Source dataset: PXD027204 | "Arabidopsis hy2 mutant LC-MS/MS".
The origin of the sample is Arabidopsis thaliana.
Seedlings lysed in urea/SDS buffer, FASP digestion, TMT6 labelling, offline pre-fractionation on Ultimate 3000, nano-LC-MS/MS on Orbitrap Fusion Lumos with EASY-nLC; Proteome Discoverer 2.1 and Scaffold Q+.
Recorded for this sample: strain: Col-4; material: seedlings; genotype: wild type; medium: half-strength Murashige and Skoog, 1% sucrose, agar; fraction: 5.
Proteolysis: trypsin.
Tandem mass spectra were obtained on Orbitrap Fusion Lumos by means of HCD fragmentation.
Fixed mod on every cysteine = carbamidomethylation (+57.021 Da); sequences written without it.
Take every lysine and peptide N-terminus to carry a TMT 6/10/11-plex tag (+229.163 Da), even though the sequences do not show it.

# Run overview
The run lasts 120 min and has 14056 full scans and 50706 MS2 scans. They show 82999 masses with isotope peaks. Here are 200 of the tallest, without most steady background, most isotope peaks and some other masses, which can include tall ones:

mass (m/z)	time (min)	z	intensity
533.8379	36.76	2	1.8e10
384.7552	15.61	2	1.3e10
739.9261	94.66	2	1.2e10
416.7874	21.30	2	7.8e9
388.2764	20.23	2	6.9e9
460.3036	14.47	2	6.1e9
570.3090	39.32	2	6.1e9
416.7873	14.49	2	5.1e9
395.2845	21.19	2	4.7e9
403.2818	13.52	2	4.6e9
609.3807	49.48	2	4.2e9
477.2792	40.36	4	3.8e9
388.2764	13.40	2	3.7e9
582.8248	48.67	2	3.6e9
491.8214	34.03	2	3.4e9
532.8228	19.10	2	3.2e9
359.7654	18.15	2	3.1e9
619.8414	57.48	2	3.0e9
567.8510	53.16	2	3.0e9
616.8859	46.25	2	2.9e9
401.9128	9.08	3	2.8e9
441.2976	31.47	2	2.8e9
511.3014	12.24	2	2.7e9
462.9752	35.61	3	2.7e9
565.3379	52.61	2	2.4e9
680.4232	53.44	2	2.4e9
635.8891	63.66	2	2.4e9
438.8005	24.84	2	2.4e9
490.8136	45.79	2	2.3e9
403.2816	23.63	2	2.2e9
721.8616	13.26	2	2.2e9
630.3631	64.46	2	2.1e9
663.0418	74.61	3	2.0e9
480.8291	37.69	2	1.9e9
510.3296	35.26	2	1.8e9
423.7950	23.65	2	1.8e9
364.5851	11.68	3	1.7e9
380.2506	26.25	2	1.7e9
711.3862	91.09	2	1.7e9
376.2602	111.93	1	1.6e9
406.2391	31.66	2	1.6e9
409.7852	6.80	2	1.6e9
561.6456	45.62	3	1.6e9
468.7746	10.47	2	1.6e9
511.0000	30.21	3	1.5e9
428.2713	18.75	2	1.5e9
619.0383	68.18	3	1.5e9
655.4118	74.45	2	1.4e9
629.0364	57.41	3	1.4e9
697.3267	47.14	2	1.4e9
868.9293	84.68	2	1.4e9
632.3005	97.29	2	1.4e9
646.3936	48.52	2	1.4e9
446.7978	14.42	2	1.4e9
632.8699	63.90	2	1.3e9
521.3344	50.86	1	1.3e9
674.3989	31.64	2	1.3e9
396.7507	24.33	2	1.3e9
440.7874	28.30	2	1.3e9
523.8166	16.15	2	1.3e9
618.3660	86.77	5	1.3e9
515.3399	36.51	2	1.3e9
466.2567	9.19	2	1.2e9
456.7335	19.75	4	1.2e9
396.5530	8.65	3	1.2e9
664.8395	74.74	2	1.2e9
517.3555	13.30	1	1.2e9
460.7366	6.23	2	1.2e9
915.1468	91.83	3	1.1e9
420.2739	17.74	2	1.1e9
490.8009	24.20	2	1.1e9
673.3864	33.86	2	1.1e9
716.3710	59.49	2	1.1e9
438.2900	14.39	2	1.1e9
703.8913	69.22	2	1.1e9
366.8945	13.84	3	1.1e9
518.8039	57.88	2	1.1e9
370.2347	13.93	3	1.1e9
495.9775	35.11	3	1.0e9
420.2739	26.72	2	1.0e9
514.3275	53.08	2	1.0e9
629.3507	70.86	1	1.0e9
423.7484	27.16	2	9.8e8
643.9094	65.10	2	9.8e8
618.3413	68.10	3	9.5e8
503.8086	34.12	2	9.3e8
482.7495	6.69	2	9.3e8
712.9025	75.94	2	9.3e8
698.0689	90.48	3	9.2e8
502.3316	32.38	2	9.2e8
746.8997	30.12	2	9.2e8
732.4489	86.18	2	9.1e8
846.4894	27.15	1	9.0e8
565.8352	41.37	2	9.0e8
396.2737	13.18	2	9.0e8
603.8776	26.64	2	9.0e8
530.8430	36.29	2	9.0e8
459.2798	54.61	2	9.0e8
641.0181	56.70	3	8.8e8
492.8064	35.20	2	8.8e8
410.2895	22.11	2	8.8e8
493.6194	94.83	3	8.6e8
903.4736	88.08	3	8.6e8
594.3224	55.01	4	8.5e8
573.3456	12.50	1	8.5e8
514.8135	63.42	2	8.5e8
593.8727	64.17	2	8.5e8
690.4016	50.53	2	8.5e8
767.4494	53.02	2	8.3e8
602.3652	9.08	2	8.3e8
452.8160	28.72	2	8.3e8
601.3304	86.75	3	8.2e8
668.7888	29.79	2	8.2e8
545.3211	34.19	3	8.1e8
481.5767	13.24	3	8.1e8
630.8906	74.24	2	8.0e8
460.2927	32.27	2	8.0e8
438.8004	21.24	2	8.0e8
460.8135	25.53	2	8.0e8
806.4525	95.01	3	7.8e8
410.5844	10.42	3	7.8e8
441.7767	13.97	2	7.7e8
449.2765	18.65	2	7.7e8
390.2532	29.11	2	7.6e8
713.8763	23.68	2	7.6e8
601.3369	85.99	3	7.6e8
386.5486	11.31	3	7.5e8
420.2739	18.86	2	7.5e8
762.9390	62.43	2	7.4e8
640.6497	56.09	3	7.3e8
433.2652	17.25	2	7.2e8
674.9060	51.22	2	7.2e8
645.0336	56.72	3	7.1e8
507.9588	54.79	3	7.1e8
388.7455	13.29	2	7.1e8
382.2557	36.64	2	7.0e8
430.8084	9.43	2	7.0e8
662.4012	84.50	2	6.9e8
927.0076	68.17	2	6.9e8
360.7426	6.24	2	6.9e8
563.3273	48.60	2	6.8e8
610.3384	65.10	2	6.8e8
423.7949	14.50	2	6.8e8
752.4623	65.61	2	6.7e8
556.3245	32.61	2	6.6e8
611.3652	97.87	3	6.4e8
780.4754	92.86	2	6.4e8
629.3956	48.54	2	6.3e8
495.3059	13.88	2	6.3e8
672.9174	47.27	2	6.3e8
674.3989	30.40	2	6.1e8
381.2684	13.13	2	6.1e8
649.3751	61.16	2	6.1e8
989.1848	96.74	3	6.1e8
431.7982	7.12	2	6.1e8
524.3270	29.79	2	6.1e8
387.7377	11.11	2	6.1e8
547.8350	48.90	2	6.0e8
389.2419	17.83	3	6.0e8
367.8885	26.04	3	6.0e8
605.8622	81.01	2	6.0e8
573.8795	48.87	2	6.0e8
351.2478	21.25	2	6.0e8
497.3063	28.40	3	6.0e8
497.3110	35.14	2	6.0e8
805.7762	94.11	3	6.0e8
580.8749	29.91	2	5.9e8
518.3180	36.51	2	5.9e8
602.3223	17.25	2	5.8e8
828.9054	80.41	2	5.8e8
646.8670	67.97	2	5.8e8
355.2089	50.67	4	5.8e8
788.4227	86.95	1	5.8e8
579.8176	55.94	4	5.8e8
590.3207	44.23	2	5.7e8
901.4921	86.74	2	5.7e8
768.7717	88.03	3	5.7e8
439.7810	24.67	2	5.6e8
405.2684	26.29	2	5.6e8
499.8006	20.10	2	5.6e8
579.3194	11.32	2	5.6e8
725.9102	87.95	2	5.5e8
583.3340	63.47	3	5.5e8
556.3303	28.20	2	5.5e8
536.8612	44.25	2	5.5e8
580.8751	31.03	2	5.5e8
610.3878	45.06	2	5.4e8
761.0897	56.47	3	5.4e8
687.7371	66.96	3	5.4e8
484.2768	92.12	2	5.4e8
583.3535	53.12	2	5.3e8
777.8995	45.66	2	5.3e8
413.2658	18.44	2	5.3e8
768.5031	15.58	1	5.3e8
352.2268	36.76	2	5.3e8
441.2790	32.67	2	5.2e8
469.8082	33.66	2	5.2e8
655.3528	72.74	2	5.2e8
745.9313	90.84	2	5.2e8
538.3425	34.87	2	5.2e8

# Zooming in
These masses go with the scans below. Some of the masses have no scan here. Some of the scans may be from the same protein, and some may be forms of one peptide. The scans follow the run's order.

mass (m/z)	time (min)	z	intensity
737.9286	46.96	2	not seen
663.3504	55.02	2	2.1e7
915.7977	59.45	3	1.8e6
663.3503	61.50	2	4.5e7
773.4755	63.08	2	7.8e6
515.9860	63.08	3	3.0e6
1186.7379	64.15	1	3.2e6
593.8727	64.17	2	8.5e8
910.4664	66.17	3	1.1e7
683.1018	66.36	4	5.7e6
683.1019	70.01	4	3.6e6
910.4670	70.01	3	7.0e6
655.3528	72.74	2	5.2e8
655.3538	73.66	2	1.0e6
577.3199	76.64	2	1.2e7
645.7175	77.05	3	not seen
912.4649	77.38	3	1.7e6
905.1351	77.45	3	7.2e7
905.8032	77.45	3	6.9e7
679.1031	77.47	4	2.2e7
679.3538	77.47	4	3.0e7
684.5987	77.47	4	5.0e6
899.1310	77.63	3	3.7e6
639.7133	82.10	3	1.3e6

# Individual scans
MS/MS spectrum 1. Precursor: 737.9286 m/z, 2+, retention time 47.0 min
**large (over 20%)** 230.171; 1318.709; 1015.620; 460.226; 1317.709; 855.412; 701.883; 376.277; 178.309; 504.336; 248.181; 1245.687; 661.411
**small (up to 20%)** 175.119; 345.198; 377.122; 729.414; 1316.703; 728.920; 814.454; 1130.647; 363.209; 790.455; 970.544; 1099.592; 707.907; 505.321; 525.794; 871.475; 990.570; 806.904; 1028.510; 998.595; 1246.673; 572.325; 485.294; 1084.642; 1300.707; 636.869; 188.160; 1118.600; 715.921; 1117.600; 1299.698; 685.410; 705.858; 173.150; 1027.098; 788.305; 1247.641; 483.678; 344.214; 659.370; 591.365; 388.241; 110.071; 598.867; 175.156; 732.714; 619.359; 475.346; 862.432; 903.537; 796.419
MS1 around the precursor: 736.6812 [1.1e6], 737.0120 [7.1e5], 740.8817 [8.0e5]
Fragment ions: [(376.277, "y1"), (505.321, "y2"), (661.411, "y4"), (790.455, "y5"), (903.537, "y6"), (990.570, "y7"), (485.294, "b3"), (572.325, "b4"), (685.410, "b5"), (814.454, "b6"), (871.475, "b7"), (970.544, "b8"), (1099.592, "b9"), (728.920, "precursor-H2O^2"), (729.414, "precursor-NH3^2"), (230.171, "cleaved tag")]
Top hit: PGTSIEGVEK
Certainty: high, 99%

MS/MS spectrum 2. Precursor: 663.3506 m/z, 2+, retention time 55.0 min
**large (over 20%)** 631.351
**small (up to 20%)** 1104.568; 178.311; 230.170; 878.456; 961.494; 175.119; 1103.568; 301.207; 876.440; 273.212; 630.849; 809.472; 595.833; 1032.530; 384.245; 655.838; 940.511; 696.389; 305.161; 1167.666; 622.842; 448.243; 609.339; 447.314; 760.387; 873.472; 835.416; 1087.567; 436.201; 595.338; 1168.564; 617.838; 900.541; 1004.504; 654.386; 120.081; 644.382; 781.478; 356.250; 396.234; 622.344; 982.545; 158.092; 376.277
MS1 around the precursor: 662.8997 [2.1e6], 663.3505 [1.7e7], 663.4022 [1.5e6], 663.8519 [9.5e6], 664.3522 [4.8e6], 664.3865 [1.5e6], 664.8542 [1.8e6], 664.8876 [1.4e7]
Fragment ions: [(175.119, "y1"), (878.456, "y7"), (301.207, "b1"), (448.243, "b2"), (760.387, "b5"), (873.472, "b6"), (1004.504, "b7"), (158.092, "y1-NH3"), (305.161, "y2-NH3"), (436.201, "y3-NH3"), (961.494, "y8-CH4SO"), (384.245, "b2-CH4SO"), (595.338, "b4-CH4SO"), (696.389, "b5-CH4SO"), (809.472, "b6-CH4SO"), (940.511, "b7-CH4SO"), (273.212, "a1"), (631.351, "precursor-CH4SO^2"), (120.081, "imm. F"), (230.170, "cleaved tag")]
Top hit: AM(ox)PNTLMFR
Certainty: high, 99%

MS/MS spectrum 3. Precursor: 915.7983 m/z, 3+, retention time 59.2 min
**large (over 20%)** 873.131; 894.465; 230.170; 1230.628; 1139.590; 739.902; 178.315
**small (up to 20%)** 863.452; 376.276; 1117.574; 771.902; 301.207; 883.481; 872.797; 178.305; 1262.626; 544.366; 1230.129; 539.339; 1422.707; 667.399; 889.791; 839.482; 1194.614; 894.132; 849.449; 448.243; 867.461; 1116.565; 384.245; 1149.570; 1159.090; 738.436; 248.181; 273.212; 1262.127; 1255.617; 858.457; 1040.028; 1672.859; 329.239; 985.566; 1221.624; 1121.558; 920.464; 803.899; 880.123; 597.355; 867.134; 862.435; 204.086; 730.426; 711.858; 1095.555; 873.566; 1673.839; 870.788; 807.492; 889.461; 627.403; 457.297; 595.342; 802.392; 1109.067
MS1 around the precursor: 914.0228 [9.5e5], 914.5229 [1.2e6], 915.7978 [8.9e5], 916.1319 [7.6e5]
Fragment ions: [(376.276, "y1"), (539.339, "y2"), (667.399, "y4"), (738.436, "y5"), (839.482, "y6"), (1139.590, "y9"), (1422.707, "y12"), (711.858, "y12^2"), (1149.570, "y19^2"), (301.207, "b1"), (448.243, "b2"), (803.899, "b12^2"), (1117.574, "y19-CH4SO^2"), (384.245, "b2-CH4SO"), (595.342, "b4-CH4SO"), (273.212, "a1"), (894.465, "precursor-CH4SO^3"), (230.170, "cleaved tag")]
Top hit: AM(ox)PNTLM(ox)FRPADGNETAGAYK
Certainty: high, 98%

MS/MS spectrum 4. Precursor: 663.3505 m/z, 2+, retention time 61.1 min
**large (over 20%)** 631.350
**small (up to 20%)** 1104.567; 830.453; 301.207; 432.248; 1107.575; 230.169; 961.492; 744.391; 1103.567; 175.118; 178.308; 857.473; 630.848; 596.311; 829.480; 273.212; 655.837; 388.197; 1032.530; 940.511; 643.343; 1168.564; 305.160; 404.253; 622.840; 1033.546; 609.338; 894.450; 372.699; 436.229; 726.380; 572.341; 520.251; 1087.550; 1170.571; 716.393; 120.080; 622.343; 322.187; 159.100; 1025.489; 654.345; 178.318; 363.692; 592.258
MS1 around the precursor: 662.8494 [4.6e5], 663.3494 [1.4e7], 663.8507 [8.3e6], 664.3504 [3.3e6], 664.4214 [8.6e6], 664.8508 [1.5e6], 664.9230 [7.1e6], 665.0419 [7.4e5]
Fragment ions: [(175.118, "y1"), (322.187, "y2"), (894.450, "y7"), (1025.489, "y8"), (301.207, "b1"), (432.248, "b2"), (643.343, "b4"), (744.391, "b5"), (857.473, "b6"), (305.160, "y2-NH3"), (830.453, "y7-CH4SO"), (961.492, "y8-CH4SO"), (726.380, "b5-H2O"), (940.511, "b7-CH4SO"), (273.212, "a1"), (404.253, "a2"), (716.393, "a5"), (829.480, "a6"), (631.350, "precursor-CH4SO^2"), (654.345, "precursor-H2O^2"), (120.080, "imm. F"), (230.169, "cleaved tag")]
Top hit: AMPNTLM(ox)FR
Certainty: high, 99%

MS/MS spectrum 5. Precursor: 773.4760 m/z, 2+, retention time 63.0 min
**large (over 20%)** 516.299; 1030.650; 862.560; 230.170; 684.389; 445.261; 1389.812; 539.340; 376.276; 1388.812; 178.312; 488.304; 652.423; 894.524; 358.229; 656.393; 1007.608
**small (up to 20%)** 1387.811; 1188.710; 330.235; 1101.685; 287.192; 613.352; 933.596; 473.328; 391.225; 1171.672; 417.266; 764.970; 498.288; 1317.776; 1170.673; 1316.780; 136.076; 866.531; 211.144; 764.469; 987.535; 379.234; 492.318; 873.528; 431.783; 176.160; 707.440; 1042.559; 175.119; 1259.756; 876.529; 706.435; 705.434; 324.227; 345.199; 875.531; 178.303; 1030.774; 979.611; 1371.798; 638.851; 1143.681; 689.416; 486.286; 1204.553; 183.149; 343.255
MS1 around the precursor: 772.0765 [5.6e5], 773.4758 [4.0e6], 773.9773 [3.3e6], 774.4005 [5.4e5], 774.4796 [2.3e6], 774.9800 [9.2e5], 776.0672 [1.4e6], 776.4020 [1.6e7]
Fragment ions: [(376.276, "y1"), (539.340, "y2"), (652.423, "y3"), (862.560, "y5"), (431.783, "y5^2"), (933.596, "y6"), (1030.650, "y7"), (1101.685, "y8"), (1188.710, "y9"), (1259.756, "y10"), (287.192, "b1"), (358.229, "b2"), (445.261, "b3"), (516.299, "b4"), (613.352, "b5"), (684.389, "b6"), (894.524, "b8"), (1007.608, "b9"), (1170.673, "b10"), (498.288, "b4-H2O"), (330.235, "a2"), (417.266, "a3"), (488.304, "a4"), (656.393, "a6"), (866.531, "a8"), (979.611, "a9"), (764.469, "precursor-H2O^2"), (183.149, "PL-CO internal"), (211.144, "PL internal"), (324.227, "PLL internal"), (379.234, "PAPL internal"), (492.318, "PAPLL internal"), (136.076, "imm. Y"), (230.170, "cleaved tag"), (764.970, "precursor-H2O^2 isotope"), (1171.672, "b10 isotope")]
Top hit: GASAPAPLLYK
Certainty: high, 99%

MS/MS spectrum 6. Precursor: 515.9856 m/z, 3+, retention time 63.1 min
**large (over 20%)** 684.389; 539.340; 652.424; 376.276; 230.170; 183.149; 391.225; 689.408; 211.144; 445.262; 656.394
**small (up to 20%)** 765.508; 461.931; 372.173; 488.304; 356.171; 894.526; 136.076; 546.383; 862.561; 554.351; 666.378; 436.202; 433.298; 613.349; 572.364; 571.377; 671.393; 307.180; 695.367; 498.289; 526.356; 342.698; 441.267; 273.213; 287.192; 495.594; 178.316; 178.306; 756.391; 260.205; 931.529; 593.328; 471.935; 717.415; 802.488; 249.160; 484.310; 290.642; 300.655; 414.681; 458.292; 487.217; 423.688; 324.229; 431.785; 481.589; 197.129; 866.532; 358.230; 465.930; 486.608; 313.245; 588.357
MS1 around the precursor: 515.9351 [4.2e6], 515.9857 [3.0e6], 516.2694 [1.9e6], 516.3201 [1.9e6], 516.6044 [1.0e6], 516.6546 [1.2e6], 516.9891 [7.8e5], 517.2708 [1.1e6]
The same neutral mass as scan 5, at another charge and at about the same time. The peaks in common include scan 5's b5, b6, b8, y1, y2, y3, y5 and y5^2.
Fragment ions: [(376.276, "y1"), (539.340, "y2"), (652.424, "y3"), (765.508, "y4"), (862.561, "y5"), (431.785, "y5^2"), (287.192, "b1"), (358.230, "b2"), (445.262, "b3"), (613.349, "b5"), (684.389, "b6"), (894.526, "b8"), (498.289, "b4-H2O"), (666.378, "b6-H2O"), (656.394, "a6"), (866.532, "a8"), (183.149, "PL-CO internal"), (211.144, "PL internal"), (324.229, "PLL internal"), (136.076, "imm. Y"), (230.170, "cleaved tag")]
Top hit: GASAPAPLLYK
Certainty: high, 99%

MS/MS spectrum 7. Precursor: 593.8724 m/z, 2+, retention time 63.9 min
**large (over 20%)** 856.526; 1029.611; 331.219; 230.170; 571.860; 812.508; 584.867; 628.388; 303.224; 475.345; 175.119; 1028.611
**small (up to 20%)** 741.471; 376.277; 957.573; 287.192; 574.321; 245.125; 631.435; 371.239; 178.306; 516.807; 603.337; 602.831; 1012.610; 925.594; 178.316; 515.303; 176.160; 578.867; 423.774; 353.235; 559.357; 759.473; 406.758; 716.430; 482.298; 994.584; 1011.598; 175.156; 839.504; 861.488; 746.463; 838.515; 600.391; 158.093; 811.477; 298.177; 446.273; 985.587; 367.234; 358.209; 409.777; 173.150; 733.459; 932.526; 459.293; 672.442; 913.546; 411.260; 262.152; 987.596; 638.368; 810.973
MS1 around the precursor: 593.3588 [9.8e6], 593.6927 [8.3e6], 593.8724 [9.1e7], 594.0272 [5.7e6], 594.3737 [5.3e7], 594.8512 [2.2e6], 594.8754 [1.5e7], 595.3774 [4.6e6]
Fragment ions: [(175.119, "y1"), (262.152, "y2"), (446.273, "y4"), (559.357, "y5"), (672.442, "y6"), (759.473, "y7"), (856.526, "y8"), (331.219, "b1"), (515.303, "b3"), (628.388, "b4"), (741.471, "b5"), (812.508, "b6"), (925.594, "b7"), (158.093, "y1-NH3"), (245.125, "y2-NH3"), (358.209, "y3-NH3"), (838.515, "y8-H2O"), (839.504, "y8-NH3"), (303.224, "a1"), (600.391, "a4"), (584.867, "precursor-H2O^2"), (298.177, "PSI internal"), (411.260, "PSIL internal"), (482.298, "PSILA internal"), (230.170, "cleaved tag")]
Top hit: TPSILALSR
Certainty: high, 99%
Probable second peptide in the scan: RYAILADDGVVK (3+, m/z 593.36): y1 376.277, y2 475.345, y4 631.435, b4 733.459, y5 746.463, y6 861.488, y7 932.526

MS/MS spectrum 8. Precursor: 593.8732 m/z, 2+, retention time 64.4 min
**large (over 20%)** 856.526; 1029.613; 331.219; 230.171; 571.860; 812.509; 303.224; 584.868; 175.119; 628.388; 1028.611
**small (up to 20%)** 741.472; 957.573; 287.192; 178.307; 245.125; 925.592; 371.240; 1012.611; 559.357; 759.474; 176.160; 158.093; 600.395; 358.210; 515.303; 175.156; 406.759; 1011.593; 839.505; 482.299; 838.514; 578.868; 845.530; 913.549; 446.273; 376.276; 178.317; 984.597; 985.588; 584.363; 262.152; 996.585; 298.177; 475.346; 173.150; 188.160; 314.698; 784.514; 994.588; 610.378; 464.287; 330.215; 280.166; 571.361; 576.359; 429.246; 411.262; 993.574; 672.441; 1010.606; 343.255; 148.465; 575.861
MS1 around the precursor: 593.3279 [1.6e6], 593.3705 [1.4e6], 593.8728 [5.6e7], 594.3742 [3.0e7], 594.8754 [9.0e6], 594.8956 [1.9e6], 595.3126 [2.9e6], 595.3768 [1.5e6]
Same precursor as scan 7. The peaks in common include scan 7's b7, y1, y2, y4, y5, y6, y7 and y8.
Fragment ions: [(175.119, "y1"), (262.152, "y2"), (446.273, "y4"), (559.357, "y5"), (672.441, "y6"), (759.474, "y7"), (856.526, "y8"), (331.219, "b1"), (515.303, "b3"), (628.388, "b4"), (741.472, "b5"), (812.509, "b6"), (925.592, "b7"), (158.093, "y1-NH3"), (245.125, "y2-NH3"), (358.210, "y3-NH3"), (429.246, "y4-NH3"), (838.514, "y8-H2O"), (839.505, "y8-NH3"), (610.378, "b4-H2O"), (303.224, "a1"), (600.395, "a4"), (784.514, "a6"), (584.868, "precursor-H2O^2"), (280.166, "PSI-H2O internal"), (298.177, "PSI internal"), (411.262, "PSIL internal"), (482.299, "PSILA internal"), (230.171, "cleaved tag")]
Top hit: TPSILALSR
Certainty: high, 99%

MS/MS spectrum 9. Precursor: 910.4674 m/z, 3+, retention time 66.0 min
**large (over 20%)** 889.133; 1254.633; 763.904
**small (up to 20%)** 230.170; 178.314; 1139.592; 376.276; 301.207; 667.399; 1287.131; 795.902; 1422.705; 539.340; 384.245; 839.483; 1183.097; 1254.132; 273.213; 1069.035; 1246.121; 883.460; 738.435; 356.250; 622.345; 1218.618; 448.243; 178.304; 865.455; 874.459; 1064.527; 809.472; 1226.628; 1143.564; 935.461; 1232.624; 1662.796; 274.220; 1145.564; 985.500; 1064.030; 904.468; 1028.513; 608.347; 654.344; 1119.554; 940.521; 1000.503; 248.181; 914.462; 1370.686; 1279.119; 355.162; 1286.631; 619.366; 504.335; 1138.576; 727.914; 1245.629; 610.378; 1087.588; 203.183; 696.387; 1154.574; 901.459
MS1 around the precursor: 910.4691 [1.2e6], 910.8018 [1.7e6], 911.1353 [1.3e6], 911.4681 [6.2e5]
Against scan 3, the neutral mass is about 15.99 Da lighter. Recurring here: scan 3's b2, y1, y2, y4, y5, y6, y9 and y12. Moved by the same mass, divided by the ion's charge: scan 3's b12^2 to 795.902.
Fragment ions: [(376.276, "y1"), (539.340, "y2"), (610.378, "y3"), (667.399, "y4"), (738.435, "y5"), (839.483, "y6"), (1139.592, "y9"), (1422.705, "y12"), (985.500, "y16^2"), (301.207, "b1"), (448.243, "b2"), (654.344, "b9^2"), (795.902, "b12^2"), (384.245, "b2-CH4SO"), (696.387, "b5-CH4SO"), (809.472, "b6-CH4SO"), (1087.588, "b8-CH4SO"), (273.213, "a1"), (889.133, "precursor-CH4SO^3"), (904.468, "precursor-H2O^3"), (230.170, "cleaved tag")]
Top hit: AM(ox)PNTLMFRPADGNETAGAYK
Certainty: high, 98%

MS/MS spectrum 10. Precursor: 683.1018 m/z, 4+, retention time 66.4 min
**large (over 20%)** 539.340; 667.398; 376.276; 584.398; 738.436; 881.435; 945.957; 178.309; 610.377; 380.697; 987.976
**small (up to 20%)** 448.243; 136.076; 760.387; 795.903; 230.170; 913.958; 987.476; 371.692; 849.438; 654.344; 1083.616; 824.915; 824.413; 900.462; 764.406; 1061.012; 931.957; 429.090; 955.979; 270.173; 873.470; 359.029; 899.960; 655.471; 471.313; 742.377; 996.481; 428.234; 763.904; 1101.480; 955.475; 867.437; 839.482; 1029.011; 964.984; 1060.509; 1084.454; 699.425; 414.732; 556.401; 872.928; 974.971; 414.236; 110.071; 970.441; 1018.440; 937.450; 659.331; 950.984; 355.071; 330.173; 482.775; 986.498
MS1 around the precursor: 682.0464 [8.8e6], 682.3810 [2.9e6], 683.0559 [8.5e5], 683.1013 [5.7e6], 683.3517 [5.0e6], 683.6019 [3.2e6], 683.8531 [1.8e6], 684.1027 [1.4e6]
Same neutral mass as scan 9, at another charge and at about the same time. The peaks in common include scan 9's b9^2, b12^2, y1, y2, y3, y4, y5 and y6.
Fragment ions: [(376.276, "y1"), (539.340, "y2"), (270.173, "y2^2"), (610.377, "y3"), (667.398, "y4"), (738.436, "y5"), (839.482, "y6"), (448.243, "b2"), (760.387, "b5"), (873.470, "b6"), (654.344, "b9^2"), (795.903, "b12^2"), (824.413, "b13^2"), (881.435, "b14^2"), (945.957, "b15^2"), (996.481, "b16^2"), (1060.509, "b18^2"), (742.377, "b5-H2O"), (986.498, "b7-H2O"), (987.476, "b7-NH3"), (872.928, "b14-NH3^2"), (937.450, "b15-NH3^2"), (987.976, "b16-NH3^2"), (136.076, "imm. Y"), (230.170, "cleaved tag"), (824.915, "b13^2 isotope"), (1061.012, "b18^2 isotope")]
Top hit: AM(ox)PNTLMFRPADGNETAGAYK
Certainty: high, 99%

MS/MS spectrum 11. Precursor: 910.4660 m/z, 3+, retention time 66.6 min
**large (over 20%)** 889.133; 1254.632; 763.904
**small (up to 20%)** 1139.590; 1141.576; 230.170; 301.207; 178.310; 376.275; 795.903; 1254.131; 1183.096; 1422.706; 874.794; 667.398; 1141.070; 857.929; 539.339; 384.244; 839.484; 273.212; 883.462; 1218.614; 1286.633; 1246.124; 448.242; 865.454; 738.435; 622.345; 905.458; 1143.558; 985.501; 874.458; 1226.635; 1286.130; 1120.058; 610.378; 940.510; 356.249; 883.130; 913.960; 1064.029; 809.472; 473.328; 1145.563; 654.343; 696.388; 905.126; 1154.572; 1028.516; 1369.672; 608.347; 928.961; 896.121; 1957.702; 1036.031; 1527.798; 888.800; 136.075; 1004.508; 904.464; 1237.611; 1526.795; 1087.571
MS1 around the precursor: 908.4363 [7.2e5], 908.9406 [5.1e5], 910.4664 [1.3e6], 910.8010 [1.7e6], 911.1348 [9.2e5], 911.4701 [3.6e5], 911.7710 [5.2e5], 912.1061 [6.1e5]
Same neutral mass as scan 10, in a different charge state and at about the same time. Shared peaks include that scan's b9^2, b12^2, y1, y2, y3, y4, y5 and y6.
Fragment ions: [(376.275, "y1"), (539.339, "y2"), (610.378, "y3"), (667.398, "y4"), (738.435, "y5"), (839.484, "y6"), (1139.590, "y9"), (1422.706, "y12"), (928.961, "y15^2"), (985.501, "y16^2"), (1036.031, "y17^2"), (1141.576, "y19^2"), (301.207, "b1"), (448.242, "b2"), (1004.508, "b7"), (654.343, "b9^2"), (795.903, "b12^2"), (384.244, "b2-CH4SO"), (696.388, "b5-CH4SO"), (809.472, "b6-CH4SO"), (940.510, "b7-CH4SO"), (1526.795, "b12-CH4SO"), (273.212, "a1"), (889.133, "precursor-CH4SO^3"), (904.464, "precursor-H2O^3"), (136.075, "imm. Y"), (230.170, "cleaved tag"), (1527.798, "b12-CH4SO isotope")]
Top hit: AM(ox)PNTLMFRPADGNETAGAYK
Certainty: high, 99%

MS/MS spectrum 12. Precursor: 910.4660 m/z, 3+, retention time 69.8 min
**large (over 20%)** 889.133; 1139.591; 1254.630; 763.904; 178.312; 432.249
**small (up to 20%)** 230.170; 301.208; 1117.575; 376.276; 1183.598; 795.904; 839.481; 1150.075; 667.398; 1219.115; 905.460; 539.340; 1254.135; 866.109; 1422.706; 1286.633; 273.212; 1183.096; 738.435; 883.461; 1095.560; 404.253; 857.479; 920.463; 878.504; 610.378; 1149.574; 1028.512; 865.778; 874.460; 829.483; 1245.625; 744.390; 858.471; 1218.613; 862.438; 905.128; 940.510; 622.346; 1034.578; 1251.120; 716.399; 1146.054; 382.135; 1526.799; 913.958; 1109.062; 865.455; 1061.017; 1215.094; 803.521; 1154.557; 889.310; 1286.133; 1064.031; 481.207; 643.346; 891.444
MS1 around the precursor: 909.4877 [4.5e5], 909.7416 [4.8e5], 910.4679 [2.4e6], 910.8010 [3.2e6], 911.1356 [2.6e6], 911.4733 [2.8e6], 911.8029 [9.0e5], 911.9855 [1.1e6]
The same precursor as scan 11, but 3 min later. A modification may sit on another residue here, which would move the fragments between the two sites. The peaks in common include scan 11's y1, y2, y3, y4, y5, y6, y9 and y12.
Fragment ions: [(376.276, "y1"), (539.340, "y2"), (610.378, "y3"), (667.398, "y4"), (738.435, "y5"), (839.481, "y6"), (1139.591, "y9"), (1422.706, "y12"), (1149.574, "y19^2"), (1215.094, "y20^2"), (301.208, "b1"), (432.249, "b2"), (643.346, "b4"), (744.390, "b5"), (857.479, "b6"), (795.904, "b12^2"), (1117.575, "y19-CH4SO^2"), (1183.096, "y20-CH4SO^2"), (940.510, "b7-CH4SO"), (1526.799, "b12-CH4SO"), (273.212, "a1"), (404.253, "a2"), (716.399, "a5"), (829.483, "a6"), (889.133, "precursor-CH4SO^3"), (230.170, "cleaved tag"), (1150.075, "y19^2 isotope"), (1183.598, "y20-CH4SO^2 isotope")]
Top hit: AMPNTLM(ox)FRPADGNETAGAYK
Certainty: high, 99%

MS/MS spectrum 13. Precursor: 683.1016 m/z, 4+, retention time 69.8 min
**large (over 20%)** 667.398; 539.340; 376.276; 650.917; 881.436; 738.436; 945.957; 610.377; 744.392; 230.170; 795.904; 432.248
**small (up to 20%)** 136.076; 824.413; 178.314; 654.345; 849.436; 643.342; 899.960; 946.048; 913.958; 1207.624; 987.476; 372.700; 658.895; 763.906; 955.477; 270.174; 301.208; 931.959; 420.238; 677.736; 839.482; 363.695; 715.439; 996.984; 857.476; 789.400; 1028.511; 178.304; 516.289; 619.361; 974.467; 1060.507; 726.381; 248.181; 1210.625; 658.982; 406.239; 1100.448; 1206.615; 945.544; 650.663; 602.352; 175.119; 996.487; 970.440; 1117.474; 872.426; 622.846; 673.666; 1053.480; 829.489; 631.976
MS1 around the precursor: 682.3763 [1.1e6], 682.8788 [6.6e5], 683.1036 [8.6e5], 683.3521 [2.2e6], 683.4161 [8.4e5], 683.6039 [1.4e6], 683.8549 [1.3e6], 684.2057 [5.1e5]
The same precursor as scan 10, but 3 min later. A modification may sit on another residue here, which would move the fragments between the two sites. Recurring here: that scan's b18^2, y1, y2, y2^2, y3, y4, y5 and y6.
Fragment ions: [(376.276, "y1"), (539.340, "y2"), (270.174, "y2^2"), (610.377, "y3"), (667.398, "y4"), (738.436, "y5"), (839.482, "y6"), (301.208, "b1"), (432.248, "b2"), (643.342, "b4"), (744.392, "b5"), (857.476, "b6"), (654.345, "b9^2"), (795.904, "b12^2"), (824.413, "b13^2"), (881.436, "b14^2"), (945.957, "b15^2"), (996.487, "b16^2"), (1060.507, "b18^2"), (726.381, "b5-H2O"), (987.476, "b7-NH3"), (872.426, "b14-H2O^2"), (136.076, "imm. Y"), (230.170, "cleaved tag"), (996.984, "b16^2 isotope")]
Top hit: AMPNTLM(ox)FRPADGNETAGAYK
Certainty: high, 99%

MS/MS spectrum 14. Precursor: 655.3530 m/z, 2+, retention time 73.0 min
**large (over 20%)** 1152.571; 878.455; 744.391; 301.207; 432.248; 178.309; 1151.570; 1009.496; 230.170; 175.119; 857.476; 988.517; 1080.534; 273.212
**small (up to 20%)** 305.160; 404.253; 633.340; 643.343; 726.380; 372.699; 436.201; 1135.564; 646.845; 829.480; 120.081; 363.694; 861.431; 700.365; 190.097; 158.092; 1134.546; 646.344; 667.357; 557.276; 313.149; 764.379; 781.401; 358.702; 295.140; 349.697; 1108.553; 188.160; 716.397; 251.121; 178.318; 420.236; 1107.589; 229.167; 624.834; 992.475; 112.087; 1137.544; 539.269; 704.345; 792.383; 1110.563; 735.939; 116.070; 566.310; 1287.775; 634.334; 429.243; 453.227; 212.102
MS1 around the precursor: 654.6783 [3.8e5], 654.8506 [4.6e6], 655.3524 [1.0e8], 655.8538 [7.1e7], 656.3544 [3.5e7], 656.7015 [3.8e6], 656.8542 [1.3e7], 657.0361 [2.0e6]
Compared with scan 4, the neutral mass is about 16.00 Da lighter. The peaks in common include scan 4's b1, b2, b4, b5, b6 and y1. Shifted by that mass: scan 4's y7 to 878.455, y8 to 1009.496.
Fragment ions: [(175.119, "y1"), (453.227, "y3"), (566.310, "y4"), (667.357, "y5"), (781.401, "y6"), (878.455, "y7"), (1009.496, "y8"), (301.207, "b1"), (432.248, "b2"), (643.343, "b4"), (744.391, "b5"), (857.476, "b6"), (988.517, "b7"), (158.092, "y1-NH3"), (305.160, "y2-NH3"), (436.201, "y3-NH3"), (764.379, "y6-NH3"), (861.431, "y7-NH3"), (992.475, "y8-NH3"), (726.380, "b5-H2O"), (273.212, "a1"), (404.253, "a2"), (716.397, "a5"), (829.480, "a6"), (646.344, "precursor-H2O^2"), (212.102, "PN internal"), (295.140, "PNT-H2O internal"), (313.149, "PNT internal"), (557.276, "PNTLM internal"), (704.345, "PNTLMF internal"), (112.087, "imm. R-NH3"), (120.081, "imm. F"), (230.170, "cleaved tag")]
Top hit: AMPNTLMFR
Certainty: high, 99%

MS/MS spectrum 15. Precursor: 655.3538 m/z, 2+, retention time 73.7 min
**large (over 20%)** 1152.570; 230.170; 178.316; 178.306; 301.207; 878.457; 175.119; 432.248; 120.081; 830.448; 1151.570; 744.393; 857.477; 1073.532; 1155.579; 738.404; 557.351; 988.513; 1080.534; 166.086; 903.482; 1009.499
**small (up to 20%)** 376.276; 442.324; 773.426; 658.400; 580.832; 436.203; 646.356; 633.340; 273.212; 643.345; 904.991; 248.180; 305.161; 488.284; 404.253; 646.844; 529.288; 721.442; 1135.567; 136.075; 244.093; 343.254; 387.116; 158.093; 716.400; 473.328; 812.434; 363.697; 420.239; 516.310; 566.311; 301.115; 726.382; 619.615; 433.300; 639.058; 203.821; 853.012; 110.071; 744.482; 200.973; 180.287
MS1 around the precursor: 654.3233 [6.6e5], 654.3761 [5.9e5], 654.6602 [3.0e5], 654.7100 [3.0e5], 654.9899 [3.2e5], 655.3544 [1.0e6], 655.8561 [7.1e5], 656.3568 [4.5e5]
Same precursor as scan 14. Shared peaks include that scan's b4, b5, b6, b7, y1, y4, y7 and y8.
Fragment ions: [(175.119, "y1"), (566.311, "y4"), (878.457, "y7"), (1009.499, "y8"), (301.207, "b1"), (432.248, "b2"), (643.345, "b4"), (744.393, "b5"), (857.477, "b6"), (988.513, "b7"), (158.093, "y1-NH3"), (305.161, "y2-NH3"), (436.203, "y3-NH3"), (726.382, "b5-H2O"), (273.212, "a1"), (404.253, "a2"), (716.400, "a5"), (646.844, "precursor-NH3^2"), (120.081, "imm. F"), (230.170, "cleaved tag")]
Top hit: AMPNTLMFR
Certainty: high, 99%

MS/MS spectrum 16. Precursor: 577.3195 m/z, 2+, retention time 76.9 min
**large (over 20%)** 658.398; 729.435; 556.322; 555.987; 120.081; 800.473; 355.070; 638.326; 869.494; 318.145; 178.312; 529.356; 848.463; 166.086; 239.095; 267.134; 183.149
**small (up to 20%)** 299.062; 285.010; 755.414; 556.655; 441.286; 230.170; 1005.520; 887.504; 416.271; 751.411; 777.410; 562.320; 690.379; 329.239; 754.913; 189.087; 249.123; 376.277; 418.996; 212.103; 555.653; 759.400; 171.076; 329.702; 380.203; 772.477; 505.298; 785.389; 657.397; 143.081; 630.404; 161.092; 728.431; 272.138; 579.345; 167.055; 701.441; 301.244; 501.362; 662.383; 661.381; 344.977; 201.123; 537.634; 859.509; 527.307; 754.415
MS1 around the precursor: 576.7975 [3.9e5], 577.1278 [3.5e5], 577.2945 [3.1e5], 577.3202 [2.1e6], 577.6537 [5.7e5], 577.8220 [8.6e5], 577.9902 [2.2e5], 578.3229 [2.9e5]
Fragment ions: [(166.086, "y1"), (267.134, "y2"), (329.239, "b1"), (416.271, "b2"), (529.356, "b3"), (658.398, "b4"), (729.435, "b5"), (800.473, "b6"), (887.504, "b7"), (249.123, "y2-H2O"), (869.494, "b7-H2O"), (301.244, "a1"), (501.362, "a3"), (630.404, "a4"), (701.441, "a5"), (772.477, "a6"), (859.509, "a7"), (120.081, "imm. F"), (230.170, "cleaved tag")]
Top hit: VSIEAASTF
Certainty: high, 99%

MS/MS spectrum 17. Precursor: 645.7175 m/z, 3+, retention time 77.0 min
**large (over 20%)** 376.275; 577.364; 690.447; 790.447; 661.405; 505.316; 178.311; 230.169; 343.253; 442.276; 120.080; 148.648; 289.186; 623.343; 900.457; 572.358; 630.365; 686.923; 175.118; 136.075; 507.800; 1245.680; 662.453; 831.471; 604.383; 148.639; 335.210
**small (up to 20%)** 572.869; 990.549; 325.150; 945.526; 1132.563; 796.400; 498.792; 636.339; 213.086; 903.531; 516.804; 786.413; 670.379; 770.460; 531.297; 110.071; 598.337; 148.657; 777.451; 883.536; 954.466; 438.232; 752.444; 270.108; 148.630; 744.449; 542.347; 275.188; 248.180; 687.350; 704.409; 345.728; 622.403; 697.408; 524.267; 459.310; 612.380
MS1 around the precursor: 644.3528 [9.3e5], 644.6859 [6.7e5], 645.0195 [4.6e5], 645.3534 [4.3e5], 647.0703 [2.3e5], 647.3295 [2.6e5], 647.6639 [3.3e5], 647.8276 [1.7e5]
Relative to scan 1, this peptide measures about 460.29 Da heavier. Shared peaks include scan 1's y1, y2, y4, y5 and y6.
Fragment ions: [(376.275, "y1"), (505.316, "y2"), (604.383, "y3"), (661.405, "y4"), (790.447, "y5"), (903.531, "y6"), (1245.680, "y10"), (623.343, "y10^2"), (343.253, "b1"), (577.364, "b3"), (289.186, "b3^2"), (690.447, "b4"), (345.728, "b4^2"), (516.804, "b8^2"), (507.800, "b8-H2O^2"), (662.453, "a4"), (110.071, "imm. H"), (230.169, "cleaved tag")]
Top hit: LPHLPGTSIEGVEK
Certainty: high, 99%
Probable second peptide in the scan: DSVVLSGGPDYAVPLGR (3+, m/z 644.35): y1 175.118, y4 442.276, b3 531.297, y6 612.380, b4 630.365

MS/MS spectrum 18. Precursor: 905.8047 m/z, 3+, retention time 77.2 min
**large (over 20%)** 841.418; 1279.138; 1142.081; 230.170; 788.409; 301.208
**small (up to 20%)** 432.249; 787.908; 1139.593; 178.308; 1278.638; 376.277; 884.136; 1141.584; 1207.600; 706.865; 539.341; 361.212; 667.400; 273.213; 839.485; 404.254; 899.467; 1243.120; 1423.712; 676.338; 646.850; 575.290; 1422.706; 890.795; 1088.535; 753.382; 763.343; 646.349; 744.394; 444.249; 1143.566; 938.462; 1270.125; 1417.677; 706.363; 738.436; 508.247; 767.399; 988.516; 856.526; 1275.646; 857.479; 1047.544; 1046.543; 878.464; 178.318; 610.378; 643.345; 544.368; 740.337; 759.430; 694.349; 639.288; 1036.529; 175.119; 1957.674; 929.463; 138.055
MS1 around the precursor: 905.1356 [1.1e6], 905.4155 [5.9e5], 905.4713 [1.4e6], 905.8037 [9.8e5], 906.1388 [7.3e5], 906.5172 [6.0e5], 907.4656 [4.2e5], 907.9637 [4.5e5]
Fragment ions: [(376.277, "y1"), (539.341, "y2"), (610.378, "y3"), (667.400, "y4"), (738.436, "y5"), (839.485, "y6"), (1139.593, "y9"), (1422.706, "y12"), (1141.584, "y19^2"), (301.208, "b1"), (432.249, "b2"), (643.345, "b4"), (744.394, "b5"), (857.479, "b6"), (988.516, "b7"), (646.349, "b9^2"), (787.908, "b12^2"), (361.212, "y5-NH3^2"), (273.213, "a1"), (404.254, "a2"), (899.467, "precursor-NH3^3"), (230.170, "cleaved tag"), (646.850, "b9^2 isotope"), (788.409, "b12^2 isotope"), (1142.081, "y19^2 isotope"), (1423.712, "y12 isotope")]
Top hit: AMPNTLMFRPADGNETAGAYK as its M+2 isotope
Certainty: high, 98%

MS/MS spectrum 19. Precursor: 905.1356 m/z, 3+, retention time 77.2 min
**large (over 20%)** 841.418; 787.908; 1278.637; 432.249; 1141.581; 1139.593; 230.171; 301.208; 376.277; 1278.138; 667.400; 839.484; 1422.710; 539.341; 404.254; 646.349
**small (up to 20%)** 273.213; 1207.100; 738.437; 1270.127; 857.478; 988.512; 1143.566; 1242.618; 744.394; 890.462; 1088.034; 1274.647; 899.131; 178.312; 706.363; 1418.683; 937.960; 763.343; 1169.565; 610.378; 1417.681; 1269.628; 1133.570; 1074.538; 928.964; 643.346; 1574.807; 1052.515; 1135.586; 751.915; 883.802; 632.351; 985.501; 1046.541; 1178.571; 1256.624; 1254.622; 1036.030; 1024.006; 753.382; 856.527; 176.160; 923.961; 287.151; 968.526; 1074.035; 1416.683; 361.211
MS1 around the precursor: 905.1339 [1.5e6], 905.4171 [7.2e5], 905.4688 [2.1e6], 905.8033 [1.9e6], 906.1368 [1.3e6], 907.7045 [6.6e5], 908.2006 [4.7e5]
Relative to scan 11, the neutral mass is about 15.99 Da lighter. Recurring here: that scan's y5, y6, y9, y12, y15^2, y16^2, y17^2 and y19^2. Shifted by that mass, divided by the ion's charge: scan 11's b2 to 432.249, b7 to 988.512, b9^2 to 646.349, b12^2 to 787.908.
Fragment ions: [(376.277, "y1"), (539.341, "y2"), (610.378, "y3"), (667.400, "y4"), (738.437, "y5"), (839.484, "y6"), (968.526, "y7"), (1139.593, "y9"), (1254.622, "y10"), (1422.710, "y12"), (928.964, "y15^2"), (985.501, "y16^2"), (1036.030, "y17^2"), (1141.581, "y19^2"), (1207.100, "y20^2"), (301.208, "b1"), (432.249, "b2"), (643.346, "b4"), (744.394, "b5"), (857.478, "b6"), (988.512, "b7"), (1135.586, "b8"), (646.349, "b9^2"), (1574.807, "b12"), (787.908, "b12^2"), (937.960, "b15^2"), (1024.006, "b17^2"), (1052.515, "b18^2"), (1088.034, "b19^2"), (1169.565, "b20^2"), (361.211, "y5-NH3^2"), (273.213, "a1"), (404.254, "a2"), (899.131, "precursor-H2O^3"), (230.171, "cleaved tag")]
Top hit: AMPNTLMFRPADGNETAGAYK
Certainty: high, 99%

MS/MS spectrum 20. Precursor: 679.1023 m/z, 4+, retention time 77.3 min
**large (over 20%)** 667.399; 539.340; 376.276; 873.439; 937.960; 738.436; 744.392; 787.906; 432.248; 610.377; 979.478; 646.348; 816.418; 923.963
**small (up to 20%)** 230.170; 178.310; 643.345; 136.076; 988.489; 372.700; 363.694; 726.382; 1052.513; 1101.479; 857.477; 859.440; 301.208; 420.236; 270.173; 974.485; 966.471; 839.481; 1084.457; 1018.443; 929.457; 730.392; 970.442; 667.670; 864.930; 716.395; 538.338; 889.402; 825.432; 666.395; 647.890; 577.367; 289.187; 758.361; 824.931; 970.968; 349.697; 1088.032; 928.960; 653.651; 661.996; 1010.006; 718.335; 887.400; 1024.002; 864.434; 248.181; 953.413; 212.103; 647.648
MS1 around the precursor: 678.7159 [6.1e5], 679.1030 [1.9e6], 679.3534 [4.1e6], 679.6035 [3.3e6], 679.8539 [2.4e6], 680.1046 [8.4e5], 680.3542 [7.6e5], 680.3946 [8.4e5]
Same neutral mass as scan 19, in a different charge state and at about the same time. Shared peaks include that scan's b19^2, y1, y2, y3, y4, y5, y6 and y15^2.
Fragment ions: [(376.276, "y1"), (539.340, "y2"), (270.173, "y2^2"), (610.377, "y3"), (667.399, "y4"), (738.436, "y5"), (839.481, "y6"), (928.960, "y15^2"), (301.208, "b1"), (432.248, "b2"), (643.345, "b4"), (744.392, "b5"), (857.477, "b6"), (646.348, "b9^2"), (730.392, "b11^2"), (787.906, "b12^2"), (816.418, "b13^2"), (873.439, "b14^2"), (937.960, "b15^2"), (988.489, "b16^2"), (1024.002, "b17^2"), (1052.513, "b18^2"), (1088.032, "b19^2"), (726.382, "b5-H2O"), (864.434, "b14-H2O^2"), (864.930, "b14-NH3^2"), (979.478, "b16-H2O^2"), (716.395, "a5"), (212.103, "PN internal"), (136.076, "imm. Y"), (230.170, "cleaved tag"), (929.457, "y15^2 isotope")]
Top hit: AMPNTLMFRPADGNETAGAYK
Certainty: high, 99%

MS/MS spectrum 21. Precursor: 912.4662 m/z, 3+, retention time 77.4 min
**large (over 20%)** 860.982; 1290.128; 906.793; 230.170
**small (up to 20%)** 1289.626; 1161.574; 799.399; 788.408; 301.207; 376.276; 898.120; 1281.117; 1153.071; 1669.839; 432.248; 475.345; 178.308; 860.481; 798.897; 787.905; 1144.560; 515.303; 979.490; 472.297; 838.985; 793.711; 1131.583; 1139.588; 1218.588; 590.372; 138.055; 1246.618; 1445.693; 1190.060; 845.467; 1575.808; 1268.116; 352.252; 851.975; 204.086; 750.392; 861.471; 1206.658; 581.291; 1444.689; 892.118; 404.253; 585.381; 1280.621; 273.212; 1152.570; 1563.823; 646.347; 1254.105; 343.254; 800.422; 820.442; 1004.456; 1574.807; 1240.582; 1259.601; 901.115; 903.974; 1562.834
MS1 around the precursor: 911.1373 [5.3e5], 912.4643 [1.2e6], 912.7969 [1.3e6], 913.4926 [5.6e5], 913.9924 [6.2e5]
Fragment ions: [(376.276, "y1"), (1161.574, "y9"), (581.291, "y9^2"), (1444.689, "y12"), (1152.570, "y19^2"), (301.207, "b1"), (432.248, "b2"), (646.347, "b9^2"), (1574.807, "b12"), (787.905, "b12^2"), (273.212, "a1"), (404.253, "a2"), (906.793, "precursor-NH3^3"), (230.170, "cleaved tag"), (788.408, "b12^2 isotope"), (1445.693, "y12 isotope"), (1575.808, "b12 isotope")]
Top hit: AMPNTLMFRPADGNETAGAYK and a sodium ion in place of a proton (+21.982 Da), position not fixed by the fragments
Certainty: very low, 25%

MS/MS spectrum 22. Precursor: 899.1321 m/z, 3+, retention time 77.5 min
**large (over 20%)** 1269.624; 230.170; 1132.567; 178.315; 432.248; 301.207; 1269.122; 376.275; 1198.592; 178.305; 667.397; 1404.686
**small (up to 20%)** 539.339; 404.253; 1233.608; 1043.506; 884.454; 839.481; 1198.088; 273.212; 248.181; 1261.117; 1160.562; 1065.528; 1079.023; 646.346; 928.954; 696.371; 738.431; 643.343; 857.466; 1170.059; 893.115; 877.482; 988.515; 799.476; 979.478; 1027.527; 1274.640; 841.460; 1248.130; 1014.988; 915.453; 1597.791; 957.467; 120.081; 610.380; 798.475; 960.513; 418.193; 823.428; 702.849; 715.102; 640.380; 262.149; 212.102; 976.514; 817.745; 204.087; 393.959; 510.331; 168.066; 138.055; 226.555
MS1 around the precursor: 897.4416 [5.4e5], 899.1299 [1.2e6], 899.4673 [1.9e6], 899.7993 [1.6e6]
Relative to scan 20, this peptide measures about 18.01 Da lighter. Shared peaks include that scan's b6, b9^2, y1, y2, y3, y4, y5 and y6. Moved by the same mass, divided by the ion's charge: scan 20's b15^2 to 928.954, b16^2 to 979.478, b17^2 to 1014.988, b18^2 to 1043.506, b19^2 to 1079.023.
Fragment ions: [(376.275, "y1"), (539.339, "y2"), (610.380, "y3"), (667.397, "y4"), (738.431, "y5"), (839.481, "y6"), (1404.686, "y12"), (702.849, "y12^2"), (1132.567, "y19^2"), (1198.088, "y20^2"), (301.207, "b1"), (432.248, "b2"), (643.343, "b4"), (857.466, "b6"), (988.515, "b7"), (646.346, "b9^2"), (928.954, "b15^2"), (979.478, "b16^2"), (1014.988, "b17^2"), (1043.506, "b18^2"), (1079.023, "b19^2"), (1160.562, "b20^2"), (273.212, "a1"), (404.253, "a2"), (212.102, "PN internal"), (120.081, "imm. F"), (230.170, "cleaved tag"), (1198.592, "y20^2 isotope")]
Top hit: AMPNTLMFRPAD(-h2o)GNETAGAYK
Certainty: medium, 75%
Other possibilities: AMPNTLMFRPADGNE(-h2o)TAGAYK (very low, 10%)

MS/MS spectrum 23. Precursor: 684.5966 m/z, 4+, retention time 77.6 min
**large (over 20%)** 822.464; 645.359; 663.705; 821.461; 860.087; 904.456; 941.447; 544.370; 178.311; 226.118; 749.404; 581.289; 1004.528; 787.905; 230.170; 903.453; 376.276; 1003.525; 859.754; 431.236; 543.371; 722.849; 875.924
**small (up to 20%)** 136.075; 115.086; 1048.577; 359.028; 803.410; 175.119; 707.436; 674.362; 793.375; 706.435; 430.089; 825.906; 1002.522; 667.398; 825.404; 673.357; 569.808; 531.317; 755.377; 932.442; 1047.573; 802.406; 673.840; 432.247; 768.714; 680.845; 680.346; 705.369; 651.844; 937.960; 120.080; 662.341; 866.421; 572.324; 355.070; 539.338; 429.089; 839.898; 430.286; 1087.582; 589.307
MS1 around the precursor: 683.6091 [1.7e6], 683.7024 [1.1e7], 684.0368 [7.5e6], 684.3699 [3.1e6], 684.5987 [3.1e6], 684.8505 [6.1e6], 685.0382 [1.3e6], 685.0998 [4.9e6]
Fragment ions: none
Top hit: none found

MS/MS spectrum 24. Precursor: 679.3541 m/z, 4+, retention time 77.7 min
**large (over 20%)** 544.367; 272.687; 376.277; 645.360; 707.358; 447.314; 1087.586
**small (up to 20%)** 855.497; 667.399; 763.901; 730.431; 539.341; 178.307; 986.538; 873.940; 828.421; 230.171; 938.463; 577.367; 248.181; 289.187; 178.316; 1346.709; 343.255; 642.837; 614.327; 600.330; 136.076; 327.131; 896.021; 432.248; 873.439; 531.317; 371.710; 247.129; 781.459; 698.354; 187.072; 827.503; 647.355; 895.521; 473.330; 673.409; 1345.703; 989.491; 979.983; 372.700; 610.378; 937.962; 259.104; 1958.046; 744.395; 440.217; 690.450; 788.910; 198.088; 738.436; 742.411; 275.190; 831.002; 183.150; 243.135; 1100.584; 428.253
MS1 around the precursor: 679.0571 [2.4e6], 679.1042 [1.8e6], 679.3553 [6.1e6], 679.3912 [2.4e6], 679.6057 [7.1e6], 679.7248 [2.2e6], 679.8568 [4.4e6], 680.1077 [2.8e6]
Fragment ions: [(376.277, "y1"), (539.341, "y2"), (610.378, "y3"), (667.399, "y4"), (738.436, "y5"), (432.248, "b2"), (744.395, "b5"), (873.439, "b14^2"), (937.962, "b15^2"), (136.076, "imm. Y"), (230.171, "cleaved tag"), (873.940, "b14^2 isotope"), (938.463, "b15^2 isotope")]
Top hit: AMPNTLMFRPADGNETAGAYK as its M+1 isotope
Certainty: fairly high, 90%

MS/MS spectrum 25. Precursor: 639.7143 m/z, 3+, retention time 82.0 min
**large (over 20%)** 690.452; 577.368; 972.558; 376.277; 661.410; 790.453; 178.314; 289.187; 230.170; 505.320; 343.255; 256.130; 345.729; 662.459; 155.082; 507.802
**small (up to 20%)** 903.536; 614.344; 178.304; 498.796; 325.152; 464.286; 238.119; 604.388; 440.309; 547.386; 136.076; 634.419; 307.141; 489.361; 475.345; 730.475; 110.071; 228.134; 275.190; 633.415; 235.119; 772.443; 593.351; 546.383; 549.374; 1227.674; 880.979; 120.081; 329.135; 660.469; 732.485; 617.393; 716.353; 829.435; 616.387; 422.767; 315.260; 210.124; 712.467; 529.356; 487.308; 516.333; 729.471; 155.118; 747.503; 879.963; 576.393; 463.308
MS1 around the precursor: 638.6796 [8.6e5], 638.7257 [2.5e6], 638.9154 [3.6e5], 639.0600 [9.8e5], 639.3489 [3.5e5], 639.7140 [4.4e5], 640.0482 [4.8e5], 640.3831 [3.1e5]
Fragment ions: [(376.277, "y1"), (505.320, "y2"), (604.388, "y3"), (661.410, "y4"), (790.453, "y5"), (903.536, "y6"), (1227.674, "y10"), (614.344, "y10^2"), (343.255, "b1"), (440.309, "b2"), (577.368, "b3"), (289.187, "b3^2"), (690.452, "b4"), (345.729, "b4^2"), (422.767, "b6^2"), (464.286, "b7^2"), (507.802, "b8^2"), (487.308, "y2-H2O"), (772.443, "y5-H2O"), (972.558, "y7-H2O"), (498.796, "b8-H2O^2"), (315.260, "a1"), (549.374, "a3"), (662.459, "a4"), (155.082, "PG internal"), (235.119, "PH internal"), (238.119, "PGT(-h2o) internal"), (325.152, "PGT(-h2o)S internal"), (110.071, "imm. H"), (230.170, "cleaved tag")]
Top hit: LPHLPGT(-h2o)SIEGVEK
Certainty: low, 50%
Other possibilities: LPHLPGTS(-h2o)IEGVEK (low, 40%)

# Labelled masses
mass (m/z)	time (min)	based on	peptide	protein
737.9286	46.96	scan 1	PGTSIEGVEK	TKL-1
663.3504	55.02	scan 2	AM(ox)PNTLMFR	TKL-1
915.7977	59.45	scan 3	AM(ox)PNTLM(ox)FRPADGNETAGAYK	TKL-1
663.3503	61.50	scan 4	AMPNTLM(ox)FR	TKL-1
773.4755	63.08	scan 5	GASAPAPLLYK	TKL-1
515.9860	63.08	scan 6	GASAPAPLLYK	TKL-1
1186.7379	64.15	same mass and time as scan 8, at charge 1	TPSILALSR	TKL-1
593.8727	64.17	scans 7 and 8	TPSILALSR	TKL-1
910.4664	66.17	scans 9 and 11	AM(ox)PNTLMFRPADGNETAGAYK	TKL-1
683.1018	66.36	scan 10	AM(ox)PNTLMFRPADGNETAGAYK	TKL-1
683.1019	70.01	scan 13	AMPNTLM(ox)FRPADGNETAGAYK	TKL-1
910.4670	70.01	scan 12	AMPNTLM(ox)FRPADGNETAGAYK	TKL-1
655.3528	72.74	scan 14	AMPNTLMFR	TKL-1
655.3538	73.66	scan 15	AMPNTLMFR	TKL-1
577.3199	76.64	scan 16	VSIEAASTF	TKL-1
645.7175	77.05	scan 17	LPHLPGTSIEGVEK	TKL-1
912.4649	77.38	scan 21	AMPNTLMFRPADGNETAGAYK with a sodium ion in place of a proton (+21.982 Da); the site is not settled (only a guess)	TKL-1, if the peptide is right
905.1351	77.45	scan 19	AMPNTLMFRPADGNETAGAYK	TKL-1
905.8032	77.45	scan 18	AMPNTLMFRPADGNETAGAYK as its M+2 isotope	TKL-1
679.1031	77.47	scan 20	AMPNTLMFRPADGNETAGAYK	TKL-1
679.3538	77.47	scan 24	AMPNTLMFRPADGNETAGAYK as its M+1 isotope	TKL-1
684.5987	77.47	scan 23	unknown	-
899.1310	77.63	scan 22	AMPNTLMFRPAD(-h2o)GNETAGAYK (site uncertain)	TKL-1
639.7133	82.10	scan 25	LPHLPGT(-h2o)SIEGVEK (site uncertain)	TKL-1

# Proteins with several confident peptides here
- Scans 1, 2, 3, 4, 5, 6, 7, 8, 9, 10, 11, 12, 13, 14, 15, 16, 17, 18, 19, 20, 22, 24 and 25: 7 peptides of Transketolase-1, chloroplastic (TKL-1, Q8RWV0). These scans cover residues 562-582, 590-598, 601-614, 687-695 and 714-724 of its 741 residues. Scan 21 may belong here too.